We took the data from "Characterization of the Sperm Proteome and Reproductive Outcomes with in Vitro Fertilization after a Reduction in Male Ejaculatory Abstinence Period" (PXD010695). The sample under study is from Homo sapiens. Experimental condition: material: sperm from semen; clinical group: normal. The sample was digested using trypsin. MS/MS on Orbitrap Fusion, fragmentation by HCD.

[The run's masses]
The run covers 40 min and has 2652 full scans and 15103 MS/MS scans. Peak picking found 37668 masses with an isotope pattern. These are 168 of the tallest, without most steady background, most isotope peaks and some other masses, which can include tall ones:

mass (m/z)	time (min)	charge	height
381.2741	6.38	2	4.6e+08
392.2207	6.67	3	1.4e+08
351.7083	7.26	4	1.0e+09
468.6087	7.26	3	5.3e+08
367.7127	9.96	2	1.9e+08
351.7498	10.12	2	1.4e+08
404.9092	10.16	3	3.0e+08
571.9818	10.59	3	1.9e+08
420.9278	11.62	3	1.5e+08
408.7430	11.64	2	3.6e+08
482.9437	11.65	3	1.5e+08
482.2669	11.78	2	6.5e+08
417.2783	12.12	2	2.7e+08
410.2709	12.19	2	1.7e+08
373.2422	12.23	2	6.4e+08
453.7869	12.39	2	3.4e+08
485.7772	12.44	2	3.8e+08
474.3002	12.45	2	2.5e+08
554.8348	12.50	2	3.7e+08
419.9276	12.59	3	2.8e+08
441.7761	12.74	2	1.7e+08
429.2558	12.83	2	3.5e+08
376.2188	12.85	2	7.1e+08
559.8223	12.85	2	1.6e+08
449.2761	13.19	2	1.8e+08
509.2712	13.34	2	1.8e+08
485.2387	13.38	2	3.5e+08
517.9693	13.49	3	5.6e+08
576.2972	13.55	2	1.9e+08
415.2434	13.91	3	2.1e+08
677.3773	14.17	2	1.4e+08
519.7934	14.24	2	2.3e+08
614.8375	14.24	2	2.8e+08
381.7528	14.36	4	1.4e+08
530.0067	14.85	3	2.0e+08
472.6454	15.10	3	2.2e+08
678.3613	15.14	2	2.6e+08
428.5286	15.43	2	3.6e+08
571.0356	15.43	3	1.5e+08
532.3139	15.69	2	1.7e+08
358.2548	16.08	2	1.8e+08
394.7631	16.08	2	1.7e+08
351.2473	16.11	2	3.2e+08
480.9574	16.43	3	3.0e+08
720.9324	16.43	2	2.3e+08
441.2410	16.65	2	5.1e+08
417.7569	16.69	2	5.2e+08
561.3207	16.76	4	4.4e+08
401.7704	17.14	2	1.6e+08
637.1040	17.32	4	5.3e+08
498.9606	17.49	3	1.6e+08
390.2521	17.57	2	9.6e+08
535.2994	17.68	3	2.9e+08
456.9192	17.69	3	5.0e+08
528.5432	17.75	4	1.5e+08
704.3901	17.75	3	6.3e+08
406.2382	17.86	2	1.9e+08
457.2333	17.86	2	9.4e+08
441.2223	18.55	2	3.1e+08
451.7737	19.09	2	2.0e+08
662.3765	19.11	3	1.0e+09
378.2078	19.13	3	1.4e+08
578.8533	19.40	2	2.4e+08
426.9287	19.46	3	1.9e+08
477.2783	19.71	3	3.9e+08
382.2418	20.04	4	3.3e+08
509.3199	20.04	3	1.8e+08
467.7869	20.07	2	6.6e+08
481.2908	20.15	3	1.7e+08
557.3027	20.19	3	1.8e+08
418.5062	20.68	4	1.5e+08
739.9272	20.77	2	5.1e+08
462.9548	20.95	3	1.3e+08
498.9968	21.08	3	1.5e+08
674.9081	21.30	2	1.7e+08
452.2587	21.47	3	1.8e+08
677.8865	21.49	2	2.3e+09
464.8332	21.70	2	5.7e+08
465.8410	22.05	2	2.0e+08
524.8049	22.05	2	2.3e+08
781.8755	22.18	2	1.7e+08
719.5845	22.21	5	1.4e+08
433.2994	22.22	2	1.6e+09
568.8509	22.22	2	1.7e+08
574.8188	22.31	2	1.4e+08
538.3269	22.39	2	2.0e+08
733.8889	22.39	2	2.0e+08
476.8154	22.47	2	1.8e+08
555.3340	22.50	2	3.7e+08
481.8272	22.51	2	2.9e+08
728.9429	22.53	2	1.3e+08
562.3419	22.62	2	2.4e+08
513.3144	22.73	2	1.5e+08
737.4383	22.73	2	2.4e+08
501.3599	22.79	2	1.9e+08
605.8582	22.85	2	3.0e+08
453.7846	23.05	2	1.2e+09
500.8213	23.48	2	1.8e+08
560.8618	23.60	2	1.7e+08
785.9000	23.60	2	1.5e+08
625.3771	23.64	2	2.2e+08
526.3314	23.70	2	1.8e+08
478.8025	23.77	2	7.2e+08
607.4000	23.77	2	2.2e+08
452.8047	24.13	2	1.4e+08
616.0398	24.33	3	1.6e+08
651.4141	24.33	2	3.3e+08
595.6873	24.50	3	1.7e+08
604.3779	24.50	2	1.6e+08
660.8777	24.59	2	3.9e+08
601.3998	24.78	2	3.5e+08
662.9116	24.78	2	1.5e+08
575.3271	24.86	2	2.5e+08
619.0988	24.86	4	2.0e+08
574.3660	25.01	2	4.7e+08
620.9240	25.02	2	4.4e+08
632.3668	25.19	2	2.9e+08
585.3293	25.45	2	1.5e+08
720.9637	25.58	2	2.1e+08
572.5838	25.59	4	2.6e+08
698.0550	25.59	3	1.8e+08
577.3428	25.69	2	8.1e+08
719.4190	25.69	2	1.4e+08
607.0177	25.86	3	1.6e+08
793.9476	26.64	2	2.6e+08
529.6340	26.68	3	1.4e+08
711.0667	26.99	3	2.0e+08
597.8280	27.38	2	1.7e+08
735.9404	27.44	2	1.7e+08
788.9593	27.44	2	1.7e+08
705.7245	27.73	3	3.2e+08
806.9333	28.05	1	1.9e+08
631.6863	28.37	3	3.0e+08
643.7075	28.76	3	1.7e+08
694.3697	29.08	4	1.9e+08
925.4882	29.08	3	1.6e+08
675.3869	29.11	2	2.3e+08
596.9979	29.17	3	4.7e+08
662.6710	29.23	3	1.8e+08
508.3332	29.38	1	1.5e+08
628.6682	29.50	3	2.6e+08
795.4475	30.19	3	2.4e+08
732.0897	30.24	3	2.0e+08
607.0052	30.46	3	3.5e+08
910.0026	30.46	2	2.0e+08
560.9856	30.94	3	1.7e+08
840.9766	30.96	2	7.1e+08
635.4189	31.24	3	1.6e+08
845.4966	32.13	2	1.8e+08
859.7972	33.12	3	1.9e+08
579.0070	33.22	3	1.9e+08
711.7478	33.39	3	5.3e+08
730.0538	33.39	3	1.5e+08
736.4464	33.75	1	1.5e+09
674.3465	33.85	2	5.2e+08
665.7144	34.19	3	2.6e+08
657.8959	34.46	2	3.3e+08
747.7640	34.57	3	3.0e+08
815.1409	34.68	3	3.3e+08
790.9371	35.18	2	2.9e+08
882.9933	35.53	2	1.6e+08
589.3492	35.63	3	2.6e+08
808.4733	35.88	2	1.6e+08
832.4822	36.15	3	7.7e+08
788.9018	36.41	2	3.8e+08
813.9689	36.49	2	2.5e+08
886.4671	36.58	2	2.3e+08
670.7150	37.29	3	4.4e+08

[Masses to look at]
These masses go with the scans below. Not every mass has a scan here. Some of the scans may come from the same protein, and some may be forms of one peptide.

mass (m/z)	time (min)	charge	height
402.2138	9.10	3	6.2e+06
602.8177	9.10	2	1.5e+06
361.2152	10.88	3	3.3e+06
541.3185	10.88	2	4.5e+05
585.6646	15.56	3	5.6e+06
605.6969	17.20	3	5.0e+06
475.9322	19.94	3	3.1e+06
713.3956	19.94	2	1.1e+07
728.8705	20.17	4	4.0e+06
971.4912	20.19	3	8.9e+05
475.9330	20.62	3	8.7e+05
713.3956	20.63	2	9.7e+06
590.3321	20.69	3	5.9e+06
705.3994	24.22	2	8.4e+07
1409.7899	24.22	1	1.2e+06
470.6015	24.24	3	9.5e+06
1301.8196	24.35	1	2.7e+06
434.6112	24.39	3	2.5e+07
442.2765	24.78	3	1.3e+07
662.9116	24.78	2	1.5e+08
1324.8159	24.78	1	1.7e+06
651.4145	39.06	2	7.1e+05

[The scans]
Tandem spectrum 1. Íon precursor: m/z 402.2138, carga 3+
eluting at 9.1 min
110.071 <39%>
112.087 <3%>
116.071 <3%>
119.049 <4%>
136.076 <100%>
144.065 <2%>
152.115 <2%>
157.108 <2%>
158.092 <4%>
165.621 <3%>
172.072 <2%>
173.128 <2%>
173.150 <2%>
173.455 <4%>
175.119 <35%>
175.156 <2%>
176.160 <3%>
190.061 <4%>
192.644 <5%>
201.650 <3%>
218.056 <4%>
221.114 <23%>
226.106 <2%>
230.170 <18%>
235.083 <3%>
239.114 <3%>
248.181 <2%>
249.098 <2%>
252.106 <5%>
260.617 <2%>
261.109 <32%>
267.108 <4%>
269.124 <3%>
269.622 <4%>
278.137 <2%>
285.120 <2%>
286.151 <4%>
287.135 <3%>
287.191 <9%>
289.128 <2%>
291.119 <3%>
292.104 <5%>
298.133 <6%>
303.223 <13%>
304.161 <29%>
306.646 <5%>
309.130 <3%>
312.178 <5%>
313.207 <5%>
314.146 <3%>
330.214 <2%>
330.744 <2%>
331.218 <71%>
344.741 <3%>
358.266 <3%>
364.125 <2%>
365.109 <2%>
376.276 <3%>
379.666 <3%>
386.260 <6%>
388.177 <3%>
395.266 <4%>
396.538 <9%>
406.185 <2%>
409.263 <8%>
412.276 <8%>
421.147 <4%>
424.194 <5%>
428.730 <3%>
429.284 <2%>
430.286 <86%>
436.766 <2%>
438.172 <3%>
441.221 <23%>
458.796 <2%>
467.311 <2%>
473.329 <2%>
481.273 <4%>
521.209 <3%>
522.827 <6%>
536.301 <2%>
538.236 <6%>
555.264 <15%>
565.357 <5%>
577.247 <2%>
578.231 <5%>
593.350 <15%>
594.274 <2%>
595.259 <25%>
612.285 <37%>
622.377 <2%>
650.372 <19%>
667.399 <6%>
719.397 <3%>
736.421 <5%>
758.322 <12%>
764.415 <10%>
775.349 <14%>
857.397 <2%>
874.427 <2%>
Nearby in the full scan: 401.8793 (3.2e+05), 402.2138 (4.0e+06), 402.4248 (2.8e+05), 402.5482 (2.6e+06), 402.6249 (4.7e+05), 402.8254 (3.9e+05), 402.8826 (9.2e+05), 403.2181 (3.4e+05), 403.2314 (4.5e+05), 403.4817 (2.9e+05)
Sequences that fit:
1. [TMT6plex]-TVYGNHER [99%]
Interpreted peaks:
* 136.076 = Imm-Y
* 430.286 = b2
* 331.218 = b1
* 110.071 = Imm-H
* 612.285 = y5
* 175.119 = y1
* 304.161 = y2
* 595.259 = y5-NH3
* 221.114 = y3++
* 441.221 = y3
* 650.372 = b4
* 230.170 = whole tag
* 593.350 = b3
* 555.264 = y4
* 775.349 = y6
* 303.223 = a1
* 758.322 = y6-NH3
* 764.415 = b5
* 396.538 = p-NH3+++
* 412.276 = b2-H2O
* 538.236 = y4-NH3
* 298.133 = y5-NH3++
* 736.421 = a5
* 565.357 = a3
* 306.646 = y5++
* 424.194 = y3-NH3
* 269.622 = y4-NH3++
* 267.108 = int HE
* 158.092 = y1-NH3
* 286.151 = y2-H2O
* 112.087 = Imm-R-NH3
* 379.666 = y6-NH3++
* 287.135 = y2-NH3
* 438.172 = int GNHE
* 309.130 = int GNH
* 388.177 = y6++
* 239.114 = int HE-CO
* 278.137 = y4++
* 857.397 = y7-NH3
* 594.274 = y5-H2O
* 172.072 = int GN
* 249.098 = int HE-H2O
* 157.108 = y1-H2O
* 622.377 = a4

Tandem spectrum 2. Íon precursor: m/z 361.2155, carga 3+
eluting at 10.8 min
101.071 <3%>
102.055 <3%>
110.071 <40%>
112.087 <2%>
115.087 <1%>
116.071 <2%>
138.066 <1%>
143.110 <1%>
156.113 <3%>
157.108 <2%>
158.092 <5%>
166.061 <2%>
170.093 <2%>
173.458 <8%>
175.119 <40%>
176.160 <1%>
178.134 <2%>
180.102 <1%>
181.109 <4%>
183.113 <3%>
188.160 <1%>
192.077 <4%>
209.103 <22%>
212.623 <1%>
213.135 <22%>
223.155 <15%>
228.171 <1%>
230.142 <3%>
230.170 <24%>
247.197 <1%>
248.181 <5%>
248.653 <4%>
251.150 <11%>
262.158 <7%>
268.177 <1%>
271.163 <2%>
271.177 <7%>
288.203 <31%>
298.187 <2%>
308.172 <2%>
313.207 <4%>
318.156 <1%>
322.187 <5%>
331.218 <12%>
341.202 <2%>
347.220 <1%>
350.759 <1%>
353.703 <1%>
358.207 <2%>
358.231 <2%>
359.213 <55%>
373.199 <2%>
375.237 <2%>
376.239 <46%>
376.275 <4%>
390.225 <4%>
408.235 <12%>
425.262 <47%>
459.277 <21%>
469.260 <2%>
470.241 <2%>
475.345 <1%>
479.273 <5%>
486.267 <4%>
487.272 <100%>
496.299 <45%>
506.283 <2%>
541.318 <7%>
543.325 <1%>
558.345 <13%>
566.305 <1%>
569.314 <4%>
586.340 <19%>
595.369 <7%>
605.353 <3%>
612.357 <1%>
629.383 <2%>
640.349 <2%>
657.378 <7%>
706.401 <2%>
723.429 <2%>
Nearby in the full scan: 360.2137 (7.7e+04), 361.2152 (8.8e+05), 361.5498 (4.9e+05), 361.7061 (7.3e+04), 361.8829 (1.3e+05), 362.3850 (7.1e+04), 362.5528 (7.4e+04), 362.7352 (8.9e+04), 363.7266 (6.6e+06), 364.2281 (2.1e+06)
Sequences that fit:
1. [TMT6plex]-EQVAHIR [99%]
Interpreted peaks:
* 487.272 = b2
* 359.213 = b1
* 425.262 = y3
* 496.299 = y4
* 110.071 = Imm-H
* 175.119 = y1
* 288.203 = y2
* 230.170 = whole tag
* 209.103 = int AH
* 213.135 = y3++
* 459.277 = a2
* 586.340 = b3
* 223.155 = int HI-CO
* 558.345 = a3
* 331.218 = a1
* 408.235 = y3-NH3
* 251.150 = int HI
* 657.378 = b4
* 595.369 = y5
* 271.177 = y2-NH3
* 541.318 = p++
* 322.187 = int AHI
* 479.273 = y4-NH3
* 158.092 = y1-NH3
* 248.653 = y4++
* 181.109 = int AH-CO
* 569.314 = b3-NH3
* 101.071 = Imm-Q
* 102.055 = Imm-E
* 706.401 = y6-NH3
* 112.087 = Imm-R-NH3
* 470.241 = b2-NH3
* 308.172 = int VAH
* 640.349 = b4-NH3
* 723.429 = y6
* 157.108 = y1-H2O
* 629.383 = a4
* 298.187 = y5++
* 469.260 = b2-H2O
* 353.703 = y6-NH3++

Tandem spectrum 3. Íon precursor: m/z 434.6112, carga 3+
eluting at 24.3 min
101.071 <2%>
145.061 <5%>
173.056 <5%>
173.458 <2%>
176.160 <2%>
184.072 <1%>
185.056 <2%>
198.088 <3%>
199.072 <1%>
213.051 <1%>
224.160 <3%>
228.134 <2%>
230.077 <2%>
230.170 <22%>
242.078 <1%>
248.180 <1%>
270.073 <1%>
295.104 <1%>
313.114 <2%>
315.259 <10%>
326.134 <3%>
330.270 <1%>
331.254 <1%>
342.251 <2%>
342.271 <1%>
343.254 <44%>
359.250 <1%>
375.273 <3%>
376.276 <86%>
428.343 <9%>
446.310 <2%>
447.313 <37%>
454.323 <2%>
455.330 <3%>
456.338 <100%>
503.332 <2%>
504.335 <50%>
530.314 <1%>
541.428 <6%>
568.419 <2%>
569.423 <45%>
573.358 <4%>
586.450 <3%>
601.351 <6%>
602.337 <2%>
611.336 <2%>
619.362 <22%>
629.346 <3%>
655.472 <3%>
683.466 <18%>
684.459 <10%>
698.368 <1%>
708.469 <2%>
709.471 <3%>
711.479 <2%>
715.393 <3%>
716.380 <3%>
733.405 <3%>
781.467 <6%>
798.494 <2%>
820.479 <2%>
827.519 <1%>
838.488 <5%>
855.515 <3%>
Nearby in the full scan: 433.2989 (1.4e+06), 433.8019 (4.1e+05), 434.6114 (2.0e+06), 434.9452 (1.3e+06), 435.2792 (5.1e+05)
Sequences that fit:
1. [TMT6plex]-LLLNN[Deamidated]GAK[TMT6plex] [99%]
Interpreted peaks:
* 456.338 = b2
* 376.276 = y1
* 504.335 = y3
* 569.423 = b3
* 343.254 = b1
* 447.313 = y2
* 619.362 = y4
* 230.170 = whole tag
* 683.466 = b4
* 315.259 = a1
* 428.343 = a2
* 781.467 = b5-NH3
* 541.428 = a3
* 601.351 = y4-H2O
* 173.056 = int N[Deamidated]G
* 838.488 = b6-NH3
* 145.061 = int N[Deamidated]G-CO
* 733.405 = y5
* 855.515 = b6
* 655.472 = a4
* 224.160 = y2++
* 716.380 = y5-NH3
* 602.337 = y4-NH3
* 230.077 = int NN[Deamidated]
* 228.134 = int LN
* 798.494 = b5
* 359.250 = y1-NH3
* 827.519 = a6

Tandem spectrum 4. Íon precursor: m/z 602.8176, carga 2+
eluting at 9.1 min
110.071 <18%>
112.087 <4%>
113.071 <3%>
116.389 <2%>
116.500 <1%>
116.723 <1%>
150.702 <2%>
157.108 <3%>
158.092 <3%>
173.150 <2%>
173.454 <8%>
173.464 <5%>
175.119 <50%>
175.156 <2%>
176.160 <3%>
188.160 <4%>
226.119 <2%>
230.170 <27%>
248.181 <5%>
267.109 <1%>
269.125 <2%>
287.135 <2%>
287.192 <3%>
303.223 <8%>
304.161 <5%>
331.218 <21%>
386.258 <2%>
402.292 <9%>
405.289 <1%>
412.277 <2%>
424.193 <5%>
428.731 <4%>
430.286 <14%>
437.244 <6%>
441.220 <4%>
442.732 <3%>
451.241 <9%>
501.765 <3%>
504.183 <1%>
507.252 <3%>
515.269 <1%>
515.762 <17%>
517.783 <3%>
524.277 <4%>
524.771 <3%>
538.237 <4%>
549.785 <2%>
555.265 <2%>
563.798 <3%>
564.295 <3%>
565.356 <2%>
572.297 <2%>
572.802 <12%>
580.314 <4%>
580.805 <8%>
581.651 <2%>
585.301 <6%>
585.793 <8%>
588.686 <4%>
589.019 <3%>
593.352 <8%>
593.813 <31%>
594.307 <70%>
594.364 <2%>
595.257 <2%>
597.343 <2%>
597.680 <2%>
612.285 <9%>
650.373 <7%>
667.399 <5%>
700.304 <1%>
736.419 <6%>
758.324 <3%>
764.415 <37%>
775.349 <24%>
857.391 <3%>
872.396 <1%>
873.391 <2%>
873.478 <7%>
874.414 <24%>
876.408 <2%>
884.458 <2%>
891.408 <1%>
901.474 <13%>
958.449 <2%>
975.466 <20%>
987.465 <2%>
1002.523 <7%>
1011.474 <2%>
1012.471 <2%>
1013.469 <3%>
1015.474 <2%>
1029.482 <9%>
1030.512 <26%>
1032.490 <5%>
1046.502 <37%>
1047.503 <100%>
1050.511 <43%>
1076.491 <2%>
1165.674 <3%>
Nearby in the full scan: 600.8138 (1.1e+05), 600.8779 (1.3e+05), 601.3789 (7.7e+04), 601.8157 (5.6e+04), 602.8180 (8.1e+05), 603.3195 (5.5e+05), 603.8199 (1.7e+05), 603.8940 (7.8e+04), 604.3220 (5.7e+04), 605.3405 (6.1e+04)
Same neutral mass as scan 1, at another charge and at about the same time. Recurring here: scan 1's b4, b5, y1, y2, y3, y4, y5 and y6.
Sequences that fit:
1. [TMT6plex]-TVYGNHER [99%]
Interpreted peaks:
* 594.307 = p-NH3++
* 175.119 = y1
* 764.415 = b5
* 593.813 = p-H2O++
* 230.170 = whole tag
* 1030.512 = b7
* 775.349 = y6
* 874.414 = y7
* 331.218 = b1
* 110.071 = Imm-H
* 515.762 = b7++
* 430.286 = b2
* 901.474 = b6
* 612.285 = y5
* 402.292 = a2
* 451.241 = b6++
* 593.352 = b3
* 303.223 = a1
* 1002.523 = a7
* 873.478 = a6
* 650.373 = b4
* 736.419 = a5
* 304.161 = y2
* 424.193 = y3-NH3
* 441.220 = y3
* 538.237 = y4-NH3
* 112.087 = Imm-R-NH3
* 158.092 = y1-NH3
* 442.732 = b6-NH3++
* 758.324 = y6-NH3
* 157.108 = y1-H2O
* 507.252 = b7-NH3++
* 857.391 = y7-NH3
* 412.277 = b2-H2O
* 595.257 = y5-NH3
* 287.135 = y2-NH3
* 555.265 = y4
* 565.356 = a3
* 267.109 = int HE

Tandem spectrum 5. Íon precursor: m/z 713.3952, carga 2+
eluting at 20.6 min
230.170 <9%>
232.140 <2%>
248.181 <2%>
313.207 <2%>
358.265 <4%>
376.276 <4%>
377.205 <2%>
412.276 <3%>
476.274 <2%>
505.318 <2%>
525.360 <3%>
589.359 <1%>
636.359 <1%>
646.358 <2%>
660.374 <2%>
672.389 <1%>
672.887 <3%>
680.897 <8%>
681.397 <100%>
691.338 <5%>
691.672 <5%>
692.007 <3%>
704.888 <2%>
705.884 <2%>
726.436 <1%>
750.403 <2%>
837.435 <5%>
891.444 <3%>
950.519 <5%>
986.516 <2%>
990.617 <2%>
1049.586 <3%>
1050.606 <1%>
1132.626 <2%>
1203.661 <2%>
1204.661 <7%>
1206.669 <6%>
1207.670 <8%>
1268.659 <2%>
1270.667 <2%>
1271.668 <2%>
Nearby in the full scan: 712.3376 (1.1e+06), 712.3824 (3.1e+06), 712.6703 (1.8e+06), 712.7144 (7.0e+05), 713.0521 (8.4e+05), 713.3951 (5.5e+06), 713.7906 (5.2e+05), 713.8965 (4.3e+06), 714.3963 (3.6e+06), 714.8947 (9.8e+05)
Sequences that fit:
1. [TMT6plex]-M[Oxidation]VLSNMEK[TMT6plex] [90%]
Interpreted peaks:
* 681.397 = p-CH4SO++
* 230.170 = whole tag
* 837.435 = y5
* 950.519 = y6
* 358.265 = y1-H2O
* 376.276 = y1
* 1049.586 = y7
* 525.360 = b3-CH4SO
* 412.276 = b2-CH4SO
* 377.205 = b1
* 750.403 = y4
* 986.516 = b7-CH4SO
* 505.318 = y2
* 704.888 = p-NH3++
* 476.274 = b2
* 636.359 = y3
* 589.359 = b3
* 726.436 = b5-CH4SO

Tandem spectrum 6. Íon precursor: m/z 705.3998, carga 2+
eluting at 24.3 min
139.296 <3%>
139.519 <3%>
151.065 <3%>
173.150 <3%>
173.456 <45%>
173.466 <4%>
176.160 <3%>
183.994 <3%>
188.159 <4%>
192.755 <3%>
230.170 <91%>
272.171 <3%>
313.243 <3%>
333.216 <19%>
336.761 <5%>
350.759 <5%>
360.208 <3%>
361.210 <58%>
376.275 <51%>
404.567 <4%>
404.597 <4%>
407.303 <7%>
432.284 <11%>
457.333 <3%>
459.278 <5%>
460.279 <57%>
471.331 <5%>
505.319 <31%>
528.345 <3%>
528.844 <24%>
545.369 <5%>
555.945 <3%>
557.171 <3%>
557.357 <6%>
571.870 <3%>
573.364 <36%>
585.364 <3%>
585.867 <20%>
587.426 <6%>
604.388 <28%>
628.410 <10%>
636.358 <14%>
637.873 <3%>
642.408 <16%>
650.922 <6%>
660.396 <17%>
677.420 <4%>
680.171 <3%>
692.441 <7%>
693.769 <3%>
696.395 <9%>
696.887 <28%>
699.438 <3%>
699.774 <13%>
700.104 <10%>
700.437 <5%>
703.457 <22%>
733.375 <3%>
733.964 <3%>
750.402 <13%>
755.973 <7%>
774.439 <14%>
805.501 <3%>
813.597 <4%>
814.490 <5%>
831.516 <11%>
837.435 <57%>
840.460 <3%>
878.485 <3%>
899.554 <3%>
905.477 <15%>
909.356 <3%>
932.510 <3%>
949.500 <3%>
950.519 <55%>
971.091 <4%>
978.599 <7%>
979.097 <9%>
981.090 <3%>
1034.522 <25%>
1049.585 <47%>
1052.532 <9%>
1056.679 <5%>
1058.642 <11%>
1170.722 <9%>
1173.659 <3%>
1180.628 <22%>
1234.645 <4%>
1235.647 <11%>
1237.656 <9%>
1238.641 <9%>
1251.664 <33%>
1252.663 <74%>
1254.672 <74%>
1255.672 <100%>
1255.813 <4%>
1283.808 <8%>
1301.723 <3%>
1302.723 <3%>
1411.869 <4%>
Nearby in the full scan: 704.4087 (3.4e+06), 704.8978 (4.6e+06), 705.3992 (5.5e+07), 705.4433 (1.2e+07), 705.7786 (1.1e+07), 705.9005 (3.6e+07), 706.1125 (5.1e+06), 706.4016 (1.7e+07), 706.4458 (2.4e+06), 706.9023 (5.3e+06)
Relative to scan 5, the neutral mass is about 15.99 Da lighter. Recurring here: that scan's y1, y2, y3, y4, y5, y6 and y7. Shifted by that mass: that scan's b1 to 361.210, b2 to 460.279, b3 to 573.364.
Sequences that fit:
1. [TMT6plex]-MVLSNMEK[TMT6plex] [99%]
Interpreted peaks:
* 230.170 = whole tag
* 361.210 = b1
* 460.279 = b2
* 837.435 = y5
* 950.519 = y6
* 376.275 = y1
* 1049.585 = y7
* 573.364 = b3
* 505.319 = y2
* 696.887 = p-NH3++
* 1034.522 = b7
* 333.216 = a1
* 660.396 = b4
* 905.477 = b6
* 774.439 = b5
* 636.358 = y3
* 750.402 = y4
* 432.284 = a2
* 696.395 = p-H2O++
* 545.369 = a3
* 932.510 = y6-H2O
* 733.375 = y4-NH3
Further peaks fit a co-eluting peptide: [TMT6plex]-K[TMT6plex]ILQDGGLQVVEK[TMT6plex] (3+), giving y3 604.388, y4 703.457, b3 813.597, y5 831.516, b5 1056.679, y8 1058.642, b7 1170.722, b8 1283.808, y10 1301.723, b9 1411.869

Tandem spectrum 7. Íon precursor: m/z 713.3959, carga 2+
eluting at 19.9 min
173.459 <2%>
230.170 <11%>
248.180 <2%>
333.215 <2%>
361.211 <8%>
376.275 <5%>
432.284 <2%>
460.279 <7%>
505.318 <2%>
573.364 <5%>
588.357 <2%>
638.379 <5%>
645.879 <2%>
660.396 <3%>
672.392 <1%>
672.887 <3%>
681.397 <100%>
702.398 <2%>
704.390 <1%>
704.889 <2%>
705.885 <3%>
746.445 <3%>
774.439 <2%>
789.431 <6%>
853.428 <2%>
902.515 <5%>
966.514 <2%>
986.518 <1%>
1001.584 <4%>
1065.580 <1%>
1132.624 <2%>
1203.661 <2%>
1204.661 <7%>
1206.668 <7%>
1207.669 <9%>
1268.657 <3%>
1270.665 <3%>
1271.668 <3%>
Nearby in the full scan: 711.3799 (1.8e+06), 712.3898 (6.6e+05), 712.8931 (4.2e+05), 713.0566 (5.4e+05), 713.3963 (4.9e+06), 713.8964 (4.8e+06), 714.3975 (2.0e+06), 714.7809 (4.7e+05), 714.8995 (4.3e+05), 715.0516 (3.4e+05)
Against scan 6, the neutral mass is about 15.99 Da heavier. Shared peaks include that scan's b1, b2, b3, b4, b5, y1 and y2. Shifted by that mass: scan 6's y5 to 853.428, y6 to 966.514, y7 to 1065.580.
Sequences that fit:
1. [TMT6plex]-MVLSNM[Oxidation]EK[TMT6plex] [99%]
Interpreted peaks:
* 681.397 = p-CH4SO++
* 230.170 = whole tag
* 361.211 = b1
* 460.279 = b2
* 789.431 = y5-CH4SO
* 902.515 = y6-CH4SO
* 573.364 = b3
* 376.275 = y1
* 1001.584 = y7-CH4SO
* 660.396 = b4
* 746.445 = a5
* 333.215 = a1
* 505.318 = y2
* 853.428 = y5
* 774.439 = b5
* 966.514 = y6
* 432.284 = a2
* 702.398 = y4-CH4SO
* 704.889 = p-NH3++
* 588.357 = y3-CH4SO
* 986.518 = b7-CH4SO
* 1065.580 = y7
* 704.390 = p-H2O++

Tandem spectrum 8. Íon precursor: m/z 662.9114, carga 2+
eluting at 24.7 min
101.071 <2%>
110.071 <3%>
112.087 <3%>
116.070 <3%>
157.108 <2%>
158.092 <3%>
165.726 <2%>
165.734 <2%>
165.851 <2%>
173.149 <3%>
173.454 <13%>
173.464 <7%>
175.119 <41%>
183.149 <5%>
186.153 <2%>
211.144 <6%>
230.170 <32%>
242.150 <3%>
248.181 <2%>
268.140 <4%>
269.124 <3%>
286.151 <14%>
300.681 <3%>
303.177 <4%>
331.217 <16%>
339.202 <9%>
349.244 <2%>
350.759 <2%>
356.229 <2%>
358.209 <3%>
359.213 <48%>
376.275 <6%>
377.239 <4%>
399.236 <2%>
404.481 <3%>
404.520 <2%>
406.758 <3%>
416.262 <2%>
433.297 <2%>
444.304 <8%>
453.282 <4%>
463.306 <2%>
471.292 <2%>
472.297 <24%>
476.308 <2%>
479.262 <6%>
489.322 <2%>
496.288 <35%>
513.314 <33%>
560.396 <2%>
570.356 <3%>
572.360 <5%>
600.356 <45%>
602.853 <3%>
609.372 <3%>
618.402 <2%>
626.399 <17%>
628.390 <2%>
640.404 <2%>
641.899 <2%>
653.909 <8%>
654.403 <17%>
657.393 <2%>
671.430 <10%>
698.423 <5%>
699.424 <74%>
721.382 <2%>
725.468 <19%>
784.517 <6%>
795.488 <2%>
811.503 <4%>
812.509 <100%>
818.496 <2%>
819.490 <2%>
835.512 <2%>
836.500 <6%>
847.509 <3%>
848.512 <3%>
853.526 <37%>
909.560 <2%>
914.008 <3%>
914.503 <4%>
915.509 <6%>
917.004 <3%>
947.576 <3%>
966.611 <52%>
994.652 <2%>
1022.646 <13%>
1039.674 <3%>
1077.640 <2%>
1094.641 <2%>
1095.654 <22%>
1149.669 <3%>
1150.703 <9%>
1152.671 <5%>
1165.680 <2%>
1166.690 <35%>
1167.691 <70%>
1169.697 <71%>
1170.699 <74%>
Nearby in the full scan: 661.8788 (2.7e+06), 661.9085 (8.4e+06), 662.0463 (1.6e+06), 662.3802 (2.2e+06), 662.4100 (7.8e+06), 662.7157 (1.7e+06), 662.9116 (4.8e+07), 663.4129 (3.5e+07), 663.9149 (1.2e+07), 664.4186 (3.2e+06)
Sequences that fit:
1. [TMT6plex]-EIQVIPLQR [99%]
Interpreted peaks:
* 812.509 = b5
* 699.424 = b4
* 966.611 = y8
* 359.213 = b1
* 600.356 = b3
* 175.119 = y1
* 853.526 = y7
* 496.288 = y4-NH3
* 513.314 = y4
* 230.170 = whole tag
* 472.297 = b2
* 725.468 = y6
* 626.399 = y5
* 654.403 = p-NH3++
* 331.217 = a1
* 286.151 = y2-NH3
* 1022.646 = b7
* 671.430 = a4
* 339.202 = int PLQ
* 1150.703 = b8
* 653.909 = p-H2O++
* 444.304 = a2
* 211.144 = int IP
* 784.517 = a5
* 836.500 = y7-NH3
* 572.360 = a3
* 183.149 = int IP-CO
* 303.177 = y2
* 609.372 = y5-NH3
* 112.087 = Imm-R-NH3
* 158.092 = y1-NH3
* 242.150 = int IQ
* 994.652 = a7
* 157.108 = y1-H2O
* 399.236 = y3-NH3
* 795.488 = b5-NH3
* 416.262 = y3
* 101.071 = Imm-Q
* 909.560 = b6

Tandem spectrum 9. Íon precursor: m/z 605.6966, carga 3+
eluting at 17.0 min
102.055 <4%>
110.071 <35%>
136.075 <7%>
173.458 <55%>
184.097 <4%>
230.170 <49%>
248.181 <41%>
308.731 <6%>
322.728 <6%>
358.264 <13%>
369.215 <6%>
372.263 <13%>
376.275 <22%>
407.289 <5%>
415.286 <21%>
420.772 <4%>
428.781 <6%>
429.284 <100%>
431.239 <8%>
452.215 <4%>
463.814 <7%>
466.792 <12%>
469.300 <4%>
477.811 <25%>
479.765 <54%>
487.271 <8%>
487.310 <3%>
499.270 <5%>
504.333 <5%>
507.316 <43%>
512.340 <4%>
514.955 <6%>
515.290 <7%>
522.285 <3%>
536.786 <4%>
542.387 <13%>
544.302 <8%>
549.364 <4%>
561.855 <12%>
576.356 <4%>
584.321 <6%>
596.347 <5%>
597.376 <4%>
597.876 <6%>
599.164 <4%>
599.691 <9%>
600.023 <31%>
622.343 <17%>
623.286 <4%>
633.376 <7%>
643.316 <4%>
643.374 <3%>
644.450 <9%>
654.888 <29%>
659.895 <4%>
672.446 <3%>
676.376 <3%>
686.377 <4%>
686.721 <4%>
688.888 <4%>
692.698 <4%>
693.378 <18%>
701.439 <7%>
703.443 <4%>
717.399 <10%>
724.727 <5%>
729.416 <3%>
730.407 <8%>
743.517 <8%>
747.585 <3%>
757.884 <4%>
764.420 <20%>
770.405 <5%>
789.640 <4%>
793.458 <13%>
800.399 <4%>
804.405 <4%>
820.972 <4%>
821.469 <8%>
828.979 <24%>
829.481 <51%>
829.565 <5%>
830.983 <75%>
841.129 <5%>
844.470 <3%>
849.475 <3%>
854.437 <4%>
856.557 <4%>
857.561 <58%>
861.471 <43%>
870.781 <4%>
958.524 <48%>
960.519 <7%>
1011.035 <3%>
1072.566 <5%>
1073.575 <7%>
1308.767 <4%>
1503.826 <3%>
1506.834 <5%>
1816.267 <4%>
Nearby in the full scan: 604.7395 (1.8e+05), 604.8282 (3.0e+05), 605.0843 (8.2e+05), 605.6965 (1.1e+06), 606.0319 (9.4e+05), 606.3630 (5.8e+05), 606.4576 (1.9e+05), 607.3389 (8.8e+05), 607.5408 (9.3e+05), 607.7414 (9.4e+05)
Sequences that fit:
1. [TMT6plex]-GK[TMT6plex]VNPPAADMK[TMT6plex] [99%]
Interpreted peaks:
* 429.284 = b4++
* 857.561 = b4
* 479.765 = y7++
* 230.170 = whole tag
* 958.524 = y7
* 507.316 = y2
* 861.471 = y6
* 600.023 = p-NH3+++
* 654.888 = b9++
* 477.811 = b5++
* 376.275 = y1
* 764.420 = y5
* 693.378 = y4
* 622.343 = y3
* 358.264 = y1-H2O
* 372.263 = b3++
* 561.855 = b7++
* 644.450 = b2
* 599.691 = p-H2O+++
* 743.517 = b3
* 431.239 = y6++
* 322.728 = b2++
* 829.565 = a4
* 1072.566 = y8
* 597.376 = b8++
* 420.772 = b4-NH3++
* 452.215 = int PPAAD
* 536.786 = y8++
* 1308.767 = b9
* 469.300 = b5-NH3++

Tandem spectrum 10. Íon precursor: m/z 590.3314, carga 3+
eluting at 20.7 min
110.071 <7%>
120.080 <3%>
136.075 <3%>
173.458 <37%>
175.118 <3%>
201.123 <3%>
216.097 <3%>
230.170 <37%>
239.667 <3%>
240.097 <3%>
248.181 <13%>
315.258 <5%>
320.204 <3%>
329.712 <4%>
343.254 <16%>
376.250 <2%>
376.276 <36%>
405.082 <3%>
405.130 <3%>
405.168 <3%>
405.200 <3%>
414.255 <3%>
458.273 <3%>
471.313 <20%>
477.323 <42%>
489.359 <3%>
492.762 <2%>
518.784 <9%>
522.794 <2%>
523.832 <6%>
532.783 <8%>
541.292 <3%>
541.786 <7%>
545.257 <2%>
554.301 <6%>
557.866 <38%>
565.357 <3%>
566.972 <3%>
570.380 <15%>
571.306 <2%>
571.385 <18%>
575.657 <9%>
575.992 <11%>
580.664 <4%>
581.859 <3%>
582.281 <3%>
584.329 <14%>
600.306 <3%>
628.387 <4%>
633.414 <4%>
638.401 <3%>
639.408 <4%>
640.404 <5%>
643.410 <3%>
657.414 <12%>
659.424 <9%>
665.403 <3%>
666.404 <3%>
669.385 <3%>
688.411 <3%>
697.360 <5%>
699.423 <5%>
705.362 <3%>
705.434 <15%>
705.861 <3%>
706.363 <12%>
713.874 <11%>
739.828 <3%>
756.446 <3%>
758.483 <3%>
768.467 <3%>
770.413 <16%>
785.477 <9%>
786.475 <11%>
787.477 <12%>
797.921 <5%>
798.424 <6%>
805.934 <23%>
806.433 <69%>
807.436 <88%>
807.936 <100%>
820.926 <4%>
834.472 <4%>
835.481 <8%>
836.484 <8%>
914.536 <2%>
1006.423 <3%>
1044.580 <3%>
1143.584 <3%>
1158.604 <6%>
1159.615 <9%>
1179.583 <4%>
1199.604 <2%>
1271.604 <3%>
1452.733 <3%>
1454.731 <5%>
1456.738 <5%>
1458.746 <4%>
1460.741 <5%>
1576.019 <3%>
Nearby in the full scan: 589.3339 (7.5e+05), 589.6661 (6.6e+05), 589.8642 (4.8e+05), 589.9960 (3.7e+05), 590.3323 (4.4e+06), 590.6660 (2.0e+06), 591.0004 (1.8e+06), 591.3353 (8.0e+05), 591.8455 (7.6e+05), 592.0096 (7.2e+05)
Sequences that fit:
1. [TMT6plex]-LQVSQQEDITK[TMT6plex] + a sodium ion in place of a proton (+21.982 Da) (site open) [90%]
Interpreted peaks:
* 477.323 = y2
* 230.170 = whole tag
* 376.276 = y1
* 471.313 = b2
* 343.254 = b1
* 570.380 = b3
* 705.434 = y4
* 584.329 = p-H2O+++
* 657.414 = b4
* 713.874 = y10++
* 785.477 = b5
* 315.258 = a1
* 639.408 = b4-H2O
* 1179.583 = b8
* 705.861 = y10-NH3++ M+1
* 705.362 = y10-NH3++
* 600.306 = y8++
* 688.411 = y4-NH3
* 1199.604 = y8
* 492.762 = y6++

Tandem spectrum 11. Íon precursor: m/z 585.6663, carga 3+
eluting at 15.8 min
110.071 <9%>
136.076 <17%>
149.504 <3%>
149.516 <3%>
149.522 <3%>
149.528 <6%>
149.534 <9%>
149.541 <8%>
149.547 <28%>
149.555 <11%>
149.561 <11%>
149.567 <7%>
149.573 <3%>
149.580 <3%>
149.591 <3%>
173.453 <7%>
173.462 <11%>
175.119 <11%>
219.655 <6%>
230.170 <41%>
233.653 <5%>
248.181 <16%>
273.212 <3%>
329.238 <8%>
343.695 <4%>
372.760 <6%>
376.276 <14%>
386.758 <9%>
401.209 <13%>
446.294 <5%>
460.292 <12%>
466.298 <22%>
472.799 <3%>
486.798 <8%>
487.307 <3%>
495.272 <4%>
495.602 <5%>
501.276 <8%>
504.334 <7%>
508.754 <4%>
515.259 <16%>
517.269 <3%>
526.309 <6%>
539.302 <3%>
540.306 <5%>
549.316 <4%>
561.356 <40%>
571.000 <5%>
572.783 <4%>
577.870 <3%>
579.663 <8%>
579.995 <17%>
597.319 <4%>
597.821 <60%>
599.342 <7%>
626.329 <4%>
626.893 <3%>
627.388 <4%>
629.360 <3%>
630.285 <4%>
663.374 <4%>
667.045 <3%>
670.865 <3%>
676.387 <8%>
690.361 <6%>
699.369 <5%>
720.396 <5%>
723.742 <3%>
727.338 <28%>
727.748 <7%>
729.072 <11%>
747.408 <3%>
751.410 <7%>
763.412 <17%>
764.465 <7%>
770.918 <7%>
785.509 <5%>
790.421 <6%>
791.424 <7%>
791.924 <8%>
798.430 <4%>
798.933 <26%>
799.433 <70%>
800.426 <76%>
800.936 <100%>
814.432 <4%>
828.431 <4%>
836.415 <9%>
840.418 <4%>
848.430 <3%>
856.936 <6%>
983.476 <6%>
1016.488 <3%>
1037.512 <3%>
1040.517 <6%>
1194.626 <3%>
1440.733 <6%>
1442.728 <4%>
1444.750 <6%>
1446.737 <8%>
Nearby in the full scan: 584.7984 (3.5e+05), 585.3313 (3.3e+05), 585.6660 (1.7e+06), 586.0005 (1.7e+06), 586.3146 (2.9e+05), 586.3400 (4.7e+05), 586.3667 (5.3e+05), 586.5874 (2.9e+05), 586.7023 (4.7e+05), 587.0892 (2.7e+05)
Sequences that fit:
1. [TMT6plex]-GK[TMT6plex]GAFC[Carbamidomethyl]N[Deamidated]GQK[TMT6plex] [99%]
Interpreted peaks:
* 597.821 = b7++
* 230.170 = whole tag
* 561.356 = y3
* 579.995 = p-NH3+++
* 376.276 = y1
* 460.292 = b5++
* 386.758 = b4++
* 836.415 = y5
* 676.387 = y4
* 579.663 = p-H2O+++
* 504.334 = y2
* 690.361 = b9++
* 983.476 = y6
* 540.306 = b6++
* 626.329 = b8++
* 1194.626 = b7
* 487.307 = y2-NH3

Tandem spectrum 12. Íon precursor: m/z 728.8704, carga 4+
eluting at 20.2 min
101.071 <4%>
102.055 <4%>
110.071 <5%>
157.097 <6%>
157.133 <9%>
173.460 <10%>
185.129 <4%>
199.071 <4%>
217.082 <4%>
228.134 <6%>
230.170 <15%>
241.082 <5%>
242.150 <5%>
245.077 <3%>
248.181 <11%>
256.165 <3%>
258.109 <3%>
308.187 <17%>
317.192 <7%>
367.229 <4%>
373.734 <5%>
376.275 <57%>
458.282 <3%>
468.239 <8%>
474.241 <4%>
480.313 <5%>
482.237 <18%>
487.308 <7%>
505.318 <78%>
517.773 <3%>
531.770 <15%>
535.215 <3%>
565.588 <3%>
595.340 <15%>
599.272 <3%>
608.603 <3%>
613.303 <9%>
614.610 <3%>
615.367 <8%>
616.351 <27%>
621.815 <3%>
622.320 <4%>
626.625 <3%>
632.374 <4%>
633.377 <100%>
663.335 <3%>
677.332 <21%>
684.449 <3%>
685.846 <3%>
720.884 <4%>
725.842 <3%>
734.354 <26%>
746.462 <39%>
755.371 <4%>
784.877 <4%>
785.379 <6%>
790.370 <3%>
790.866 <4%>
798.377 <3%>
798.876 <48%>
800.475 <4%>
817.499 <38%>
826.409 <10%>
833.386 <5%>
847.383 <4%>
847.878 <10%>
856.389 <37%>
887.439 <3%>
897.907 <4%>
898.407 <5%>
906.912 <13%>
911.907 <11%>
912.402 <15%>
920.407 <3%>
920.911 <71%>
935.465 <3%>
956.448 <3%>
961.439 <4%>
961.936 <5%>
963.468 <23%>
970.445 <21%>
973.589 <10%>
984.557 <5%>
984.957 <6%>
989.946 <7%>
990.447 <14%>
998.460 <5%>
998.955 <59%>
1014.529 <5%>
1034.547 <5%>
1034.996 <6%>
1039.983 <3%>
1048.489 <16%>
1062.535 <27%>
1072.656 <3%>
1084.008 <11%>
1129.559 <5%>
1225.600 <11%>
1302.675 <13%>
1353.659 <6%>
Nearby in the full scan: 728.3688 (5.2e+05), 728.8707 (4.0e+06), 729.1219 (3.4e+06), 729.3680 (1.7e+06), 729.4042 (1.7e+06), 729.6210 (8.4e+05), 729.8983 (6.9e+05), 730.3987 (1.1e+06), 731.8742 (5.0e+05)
Sequences that fit:
1. [TMT6plex]-HIDC[Carbamidomethyl]AHVYQNEN[Deamidated]EVGVAIQEK[TMT6plex] [99%]
Interpreted peaks:
* 633.377 = y3
* 505.318 = y2
* 920.911 = b13++
* 998.955 = b15++
* 376.275 = y1
* 798.876 = b11++
* 746.462 = y4
* 817.499 = y5
* 856.389 = b12++
* 616.351 = y3-NH3
* 1062.535 = b7
* 734.354 = b10++
* 963.468 = b6
* 970.445 = b14++
* 677.332 = b9++
* 482.237 = b6++
* 308.187 = y3-H2O++
* 1048.489 = b16++
* 912.402 = b13-NH3++
* 531.770 = b7++
* 230.170 = whole tag
* 595.340 = b3
* 990.447 = b15-NH3++
* 1225.600 = b8
* 911.907 = b13-H2O++
* 1084.008 = b17++
* 826.409 = b5
* 973.589 = y7
* 847.878 = b12-NH3++
* 613.303 = b8++
* 157.133 = int AI-CO
* 615.367 = y3-H2O
* 989.946 = b15-H2O++
* 487.308 = y2-H2O
* 317.192 = y3++
* 1353.659 = b9
* 228.134 = int GVA
* 157.097 = int VG
* 242.150 = int IQ
* 961.936 = b14-NH3++
* 1034.547 = a7
* 110.071 = Imm-H
* 373.734 = y4++
* 480.313 = b2
* 102.055 = Imm-E
* 800.475 = y5-NH3
* 367.229 = b1
* 217.082 = int EN[Deamidated]-CO
* 755.371 = b4
* 961.439 = b14-H2O++
* 847.383 = b12-H2O++
* 101.071 = Imm-Q
* 185.129 = int AI
* 790.866 = b11-NH3++ M+1
* 790.370 = b11-NH3++
* 245.077 = int EN[Deamidated]
* 256.165 = int VGV
* 1039.983 = b16-NH3++
* 258.109 = int QE
* 725.842 = b10-NH3++
* 1072.656 = y8
* 535.215 = int YQNE

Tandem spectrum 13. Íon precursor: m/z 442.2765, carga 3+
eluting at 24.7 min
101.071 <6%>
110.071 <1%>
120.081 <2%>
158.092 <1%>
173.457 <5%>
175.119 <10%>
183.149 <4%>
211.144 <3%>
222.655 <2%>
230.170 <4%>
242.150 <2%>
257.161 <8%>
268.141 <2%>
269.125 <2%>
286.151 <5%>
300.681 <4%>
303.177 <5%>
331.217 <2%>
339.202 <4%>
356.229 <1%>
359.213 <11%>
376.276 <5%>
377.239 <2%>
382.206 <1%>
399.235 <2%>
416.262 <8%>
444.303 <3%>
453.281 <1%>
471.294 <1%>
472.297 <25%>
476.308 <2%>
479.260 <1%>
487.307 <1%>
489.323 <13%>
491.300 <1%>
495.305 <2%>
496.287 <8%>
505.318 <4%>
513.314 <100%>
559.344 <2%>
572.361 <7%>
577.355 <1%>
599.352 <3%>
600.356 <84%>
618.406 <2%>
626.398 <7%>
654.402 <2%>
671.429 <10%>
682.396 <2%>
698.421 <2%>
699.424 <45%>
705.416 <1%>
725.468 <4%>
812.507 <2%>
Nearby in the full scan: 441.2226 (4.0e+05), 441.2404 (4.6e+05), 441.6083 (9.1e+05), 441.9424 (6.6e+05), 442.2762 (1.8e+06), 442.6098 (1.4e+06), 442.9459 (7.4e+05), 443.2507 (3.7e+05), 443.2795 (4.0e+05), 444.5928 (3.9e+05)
Same neutral mass as scan 8, at another charge and at about the same time. The peaks in common include scan 8's b4, b5, y1, y2, y3, y4, y5 and y6.
Sequences that fit:
1. [TMT6plex]-EIQVIPLQR [99%]
Interpreted peaks:
* 513.314 = y4
* 600.356 = b3
* 699.424 = b4
* 472.297 = b2
* 359.213 = b1
* 175.119 = y1
* 671.429 = a4
* 496.287 = y4-NH3
* 416.262 = y3
* 257.161 = y4++
* 572.361 = a3
* 626.398 = y5
* 101.071 = Imm-Q
* 286.151 = y2-NH3
* 303.177 = y2
* 183.149 = int IP-CO
* 230.170 = whole tag
* 725.468 = y6
* 339.202 = int PLQ
* 211.144 = int IP
* 444.303 = a2
* 399.235 = y3-NH3
* 242.150 = int IQ
* 682.396 = b4-NH3
* 812.507 = b5
* 495.305 = y4-H2O
* 331.217 = a1
* 158.092 = y1-NH3

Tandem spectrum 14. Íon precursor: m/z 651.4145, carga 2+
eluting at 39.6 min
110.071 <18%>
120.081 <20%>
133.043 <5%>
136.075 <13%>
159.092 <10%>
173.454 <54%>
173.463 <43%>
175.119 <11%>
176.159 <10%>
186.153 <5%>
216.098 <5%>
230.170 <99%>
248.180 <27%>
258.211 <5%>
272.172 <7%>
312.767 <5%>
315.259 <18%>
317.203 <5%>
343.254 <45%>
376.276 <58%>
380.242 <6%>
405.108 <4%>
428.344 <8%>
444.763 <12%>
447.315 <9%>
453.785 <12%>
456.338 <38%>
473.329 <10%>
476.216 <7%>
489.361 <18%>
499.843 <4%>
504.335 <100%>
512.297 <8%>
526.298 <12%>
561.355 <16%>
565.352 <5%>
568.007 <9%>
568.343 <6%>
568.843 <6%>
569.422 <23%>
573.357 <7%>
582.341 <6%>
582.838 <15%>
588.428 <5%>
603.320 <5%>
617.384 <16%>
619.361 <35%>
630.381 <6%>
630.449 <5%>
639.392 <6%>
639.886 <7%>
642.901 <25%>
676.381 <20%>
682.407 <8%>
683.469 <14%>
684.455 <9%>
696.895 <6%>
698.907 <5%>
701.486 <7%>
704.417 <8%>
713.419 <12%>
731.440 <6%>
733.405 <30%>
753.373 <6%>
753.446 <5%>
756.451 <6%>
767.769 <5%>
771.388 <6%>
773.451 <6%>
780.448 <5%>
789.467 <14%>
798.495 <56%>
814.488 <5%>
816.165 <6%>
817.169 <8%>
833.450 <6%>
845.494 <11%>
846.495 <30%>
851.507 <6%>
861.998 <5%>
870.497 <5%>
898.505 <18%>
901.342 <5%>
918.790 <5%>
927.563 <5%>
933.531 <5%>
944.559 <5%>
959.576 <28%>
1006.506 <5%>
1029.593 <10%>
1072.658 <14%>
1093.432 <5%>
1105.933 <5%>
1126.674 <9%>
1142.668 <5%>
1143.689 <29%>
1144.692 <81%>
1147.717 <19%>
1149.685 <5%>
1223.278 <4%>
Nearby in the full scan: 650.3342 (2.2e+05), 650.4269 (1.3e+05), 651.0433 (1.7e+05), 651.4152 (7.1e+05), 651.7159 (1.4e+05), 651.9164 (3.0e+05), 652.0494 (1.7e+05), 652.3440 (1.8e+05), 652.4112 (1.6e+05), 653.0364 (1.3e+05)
The same neutral mass as scan 3, at another charge, but 15 min later. The peaks in common include scan 3's b3, b4, b5, y1, y2, y3, y4 and y5.
Sequences that fit:
1. [TMT6plex]-LLLNN[Deamidated]GAK[TMT6plex] [99%]
Interpreted peaks:
* 504.335 = y3
* 230.170 = whole tag
* 376.276 = y1
* 798.495 = b5
* 343.254 = b1
* 456.338 = b2
* 619.361 = y4
* 846.495 = y6
* 733.405 = y5
* 959.576 = y7
* 642.901 = p-NH3++
* 569.422 = b3
* 315.259 = a1
* 683.469 = b4
* 447.315 = y2
* 428.344 = a2

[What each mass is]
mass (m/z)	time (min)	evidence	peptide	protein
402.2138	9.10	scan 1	[TMT6plex]-TVYGNHER	ACSS2
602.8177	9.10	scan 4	[TMT6plex]-TVYGNHER	ACSS2
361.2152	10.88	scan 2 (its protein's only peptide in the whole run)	[TMT6plex]-EQVAHIR	STK38L (rests on one peptide)
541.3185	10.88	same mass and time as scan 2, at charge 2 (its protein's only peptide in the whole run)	[TMT6plex]-EQVAHIR	STK38L (rests on one peptide)
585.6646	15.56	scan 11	[TMT6plex]-GK[TMT6plex]GAFC[Carbamidomethyl]N[Deamidated]GQK[TMT6plex]	IMPA1
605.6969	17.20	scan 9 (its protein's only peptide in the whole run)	[TMT6plex]-GK[TMT6plex]VNPPAADMK[TMT6plex]	GLIPR1L1 (rests on one peptide)
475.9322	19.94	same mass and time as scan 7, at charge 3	[TMT6plex]-MVLSNM[Oxidation]EK[TMT6plex]	IMPA1
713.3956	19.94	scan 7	[TMT6plex]-MVLSNM[Oxidation]EK[TMT6plex]	IMPA1
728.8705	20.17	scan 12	[TMT6plex]-HIDC[Carbamidomethyl]AHVYQNEN[Deamidated]EVGVAIQEK[TMT6plex]	AKR1B1
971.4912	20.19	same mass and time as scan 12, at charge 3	[TMT6plex]-HIDC[Carbamidomethyl]AHVYQNEN[Deamidated]EVGVAIQEK[TMT6plex]	AKR1B1
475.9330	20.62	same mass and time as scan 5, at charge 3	[TMT6plex]-M[Oxidation]VLSNMEK[TMT6plex]	IMPA1
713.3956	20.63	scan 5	[TMT6plex]-M[Oxidation]VLSNMEK[TMT6plex]	IMPA1
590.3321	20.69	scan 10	[TMT6plex]-LQVSQQEDITK[TMT6plex] with a sodium ion in place of a proton (+21.982 Da); the site is not settled	IMPA1
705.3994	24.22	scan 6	[TMT6plex]-MVLSNMEK[TMT6plex]	IMPA1
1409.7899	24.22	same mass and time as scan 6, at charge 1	[TMT6plex]-MVLSNMEK[TMT6plex]	IMPA1
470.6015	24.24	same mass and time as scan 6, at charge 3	[TMT6plex]-MVLSNMEK[TMT6plex]	IMPA1
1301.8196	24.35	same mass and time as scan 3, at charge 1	[TMT6plex]-LLLNN[Deamidated]GAK[TMT6plex]	AKR1B1
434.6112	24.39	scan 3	[TMT6plex]-LLLNN[Deamidated]GAK[TMT6plex]	AKR1B1
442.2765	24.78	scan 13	[TMT6plex]-EIQVIPLQR	IMPA1
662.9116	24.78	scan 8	[TMT6plex]-EIQVIPLQR	IMPA1
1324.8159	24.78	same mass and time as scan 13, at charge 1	[TMT6plex]-EIQVIPLQR	IMPA1
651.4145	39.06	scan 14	[TMT6plex]-LLLNN[Deamidated]GAK[TMT6plex]	AKR1B1

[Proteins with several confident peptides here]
- Scans 3, 12 and 14: 2 peptides of Aldo-keto reductase family 1 member B1 (AKR1B1, P15121). These scans cover residues 5-12 and 42-62 of its 316 residues.
- Scans 5, 6, 7, 8, 10, 11 and 13: 4 peptides of Inositol monophosphatase 1 (IMPA1, P29218). These scans cover residues 136-156, 174-181 and 265-273 of its 277 residues.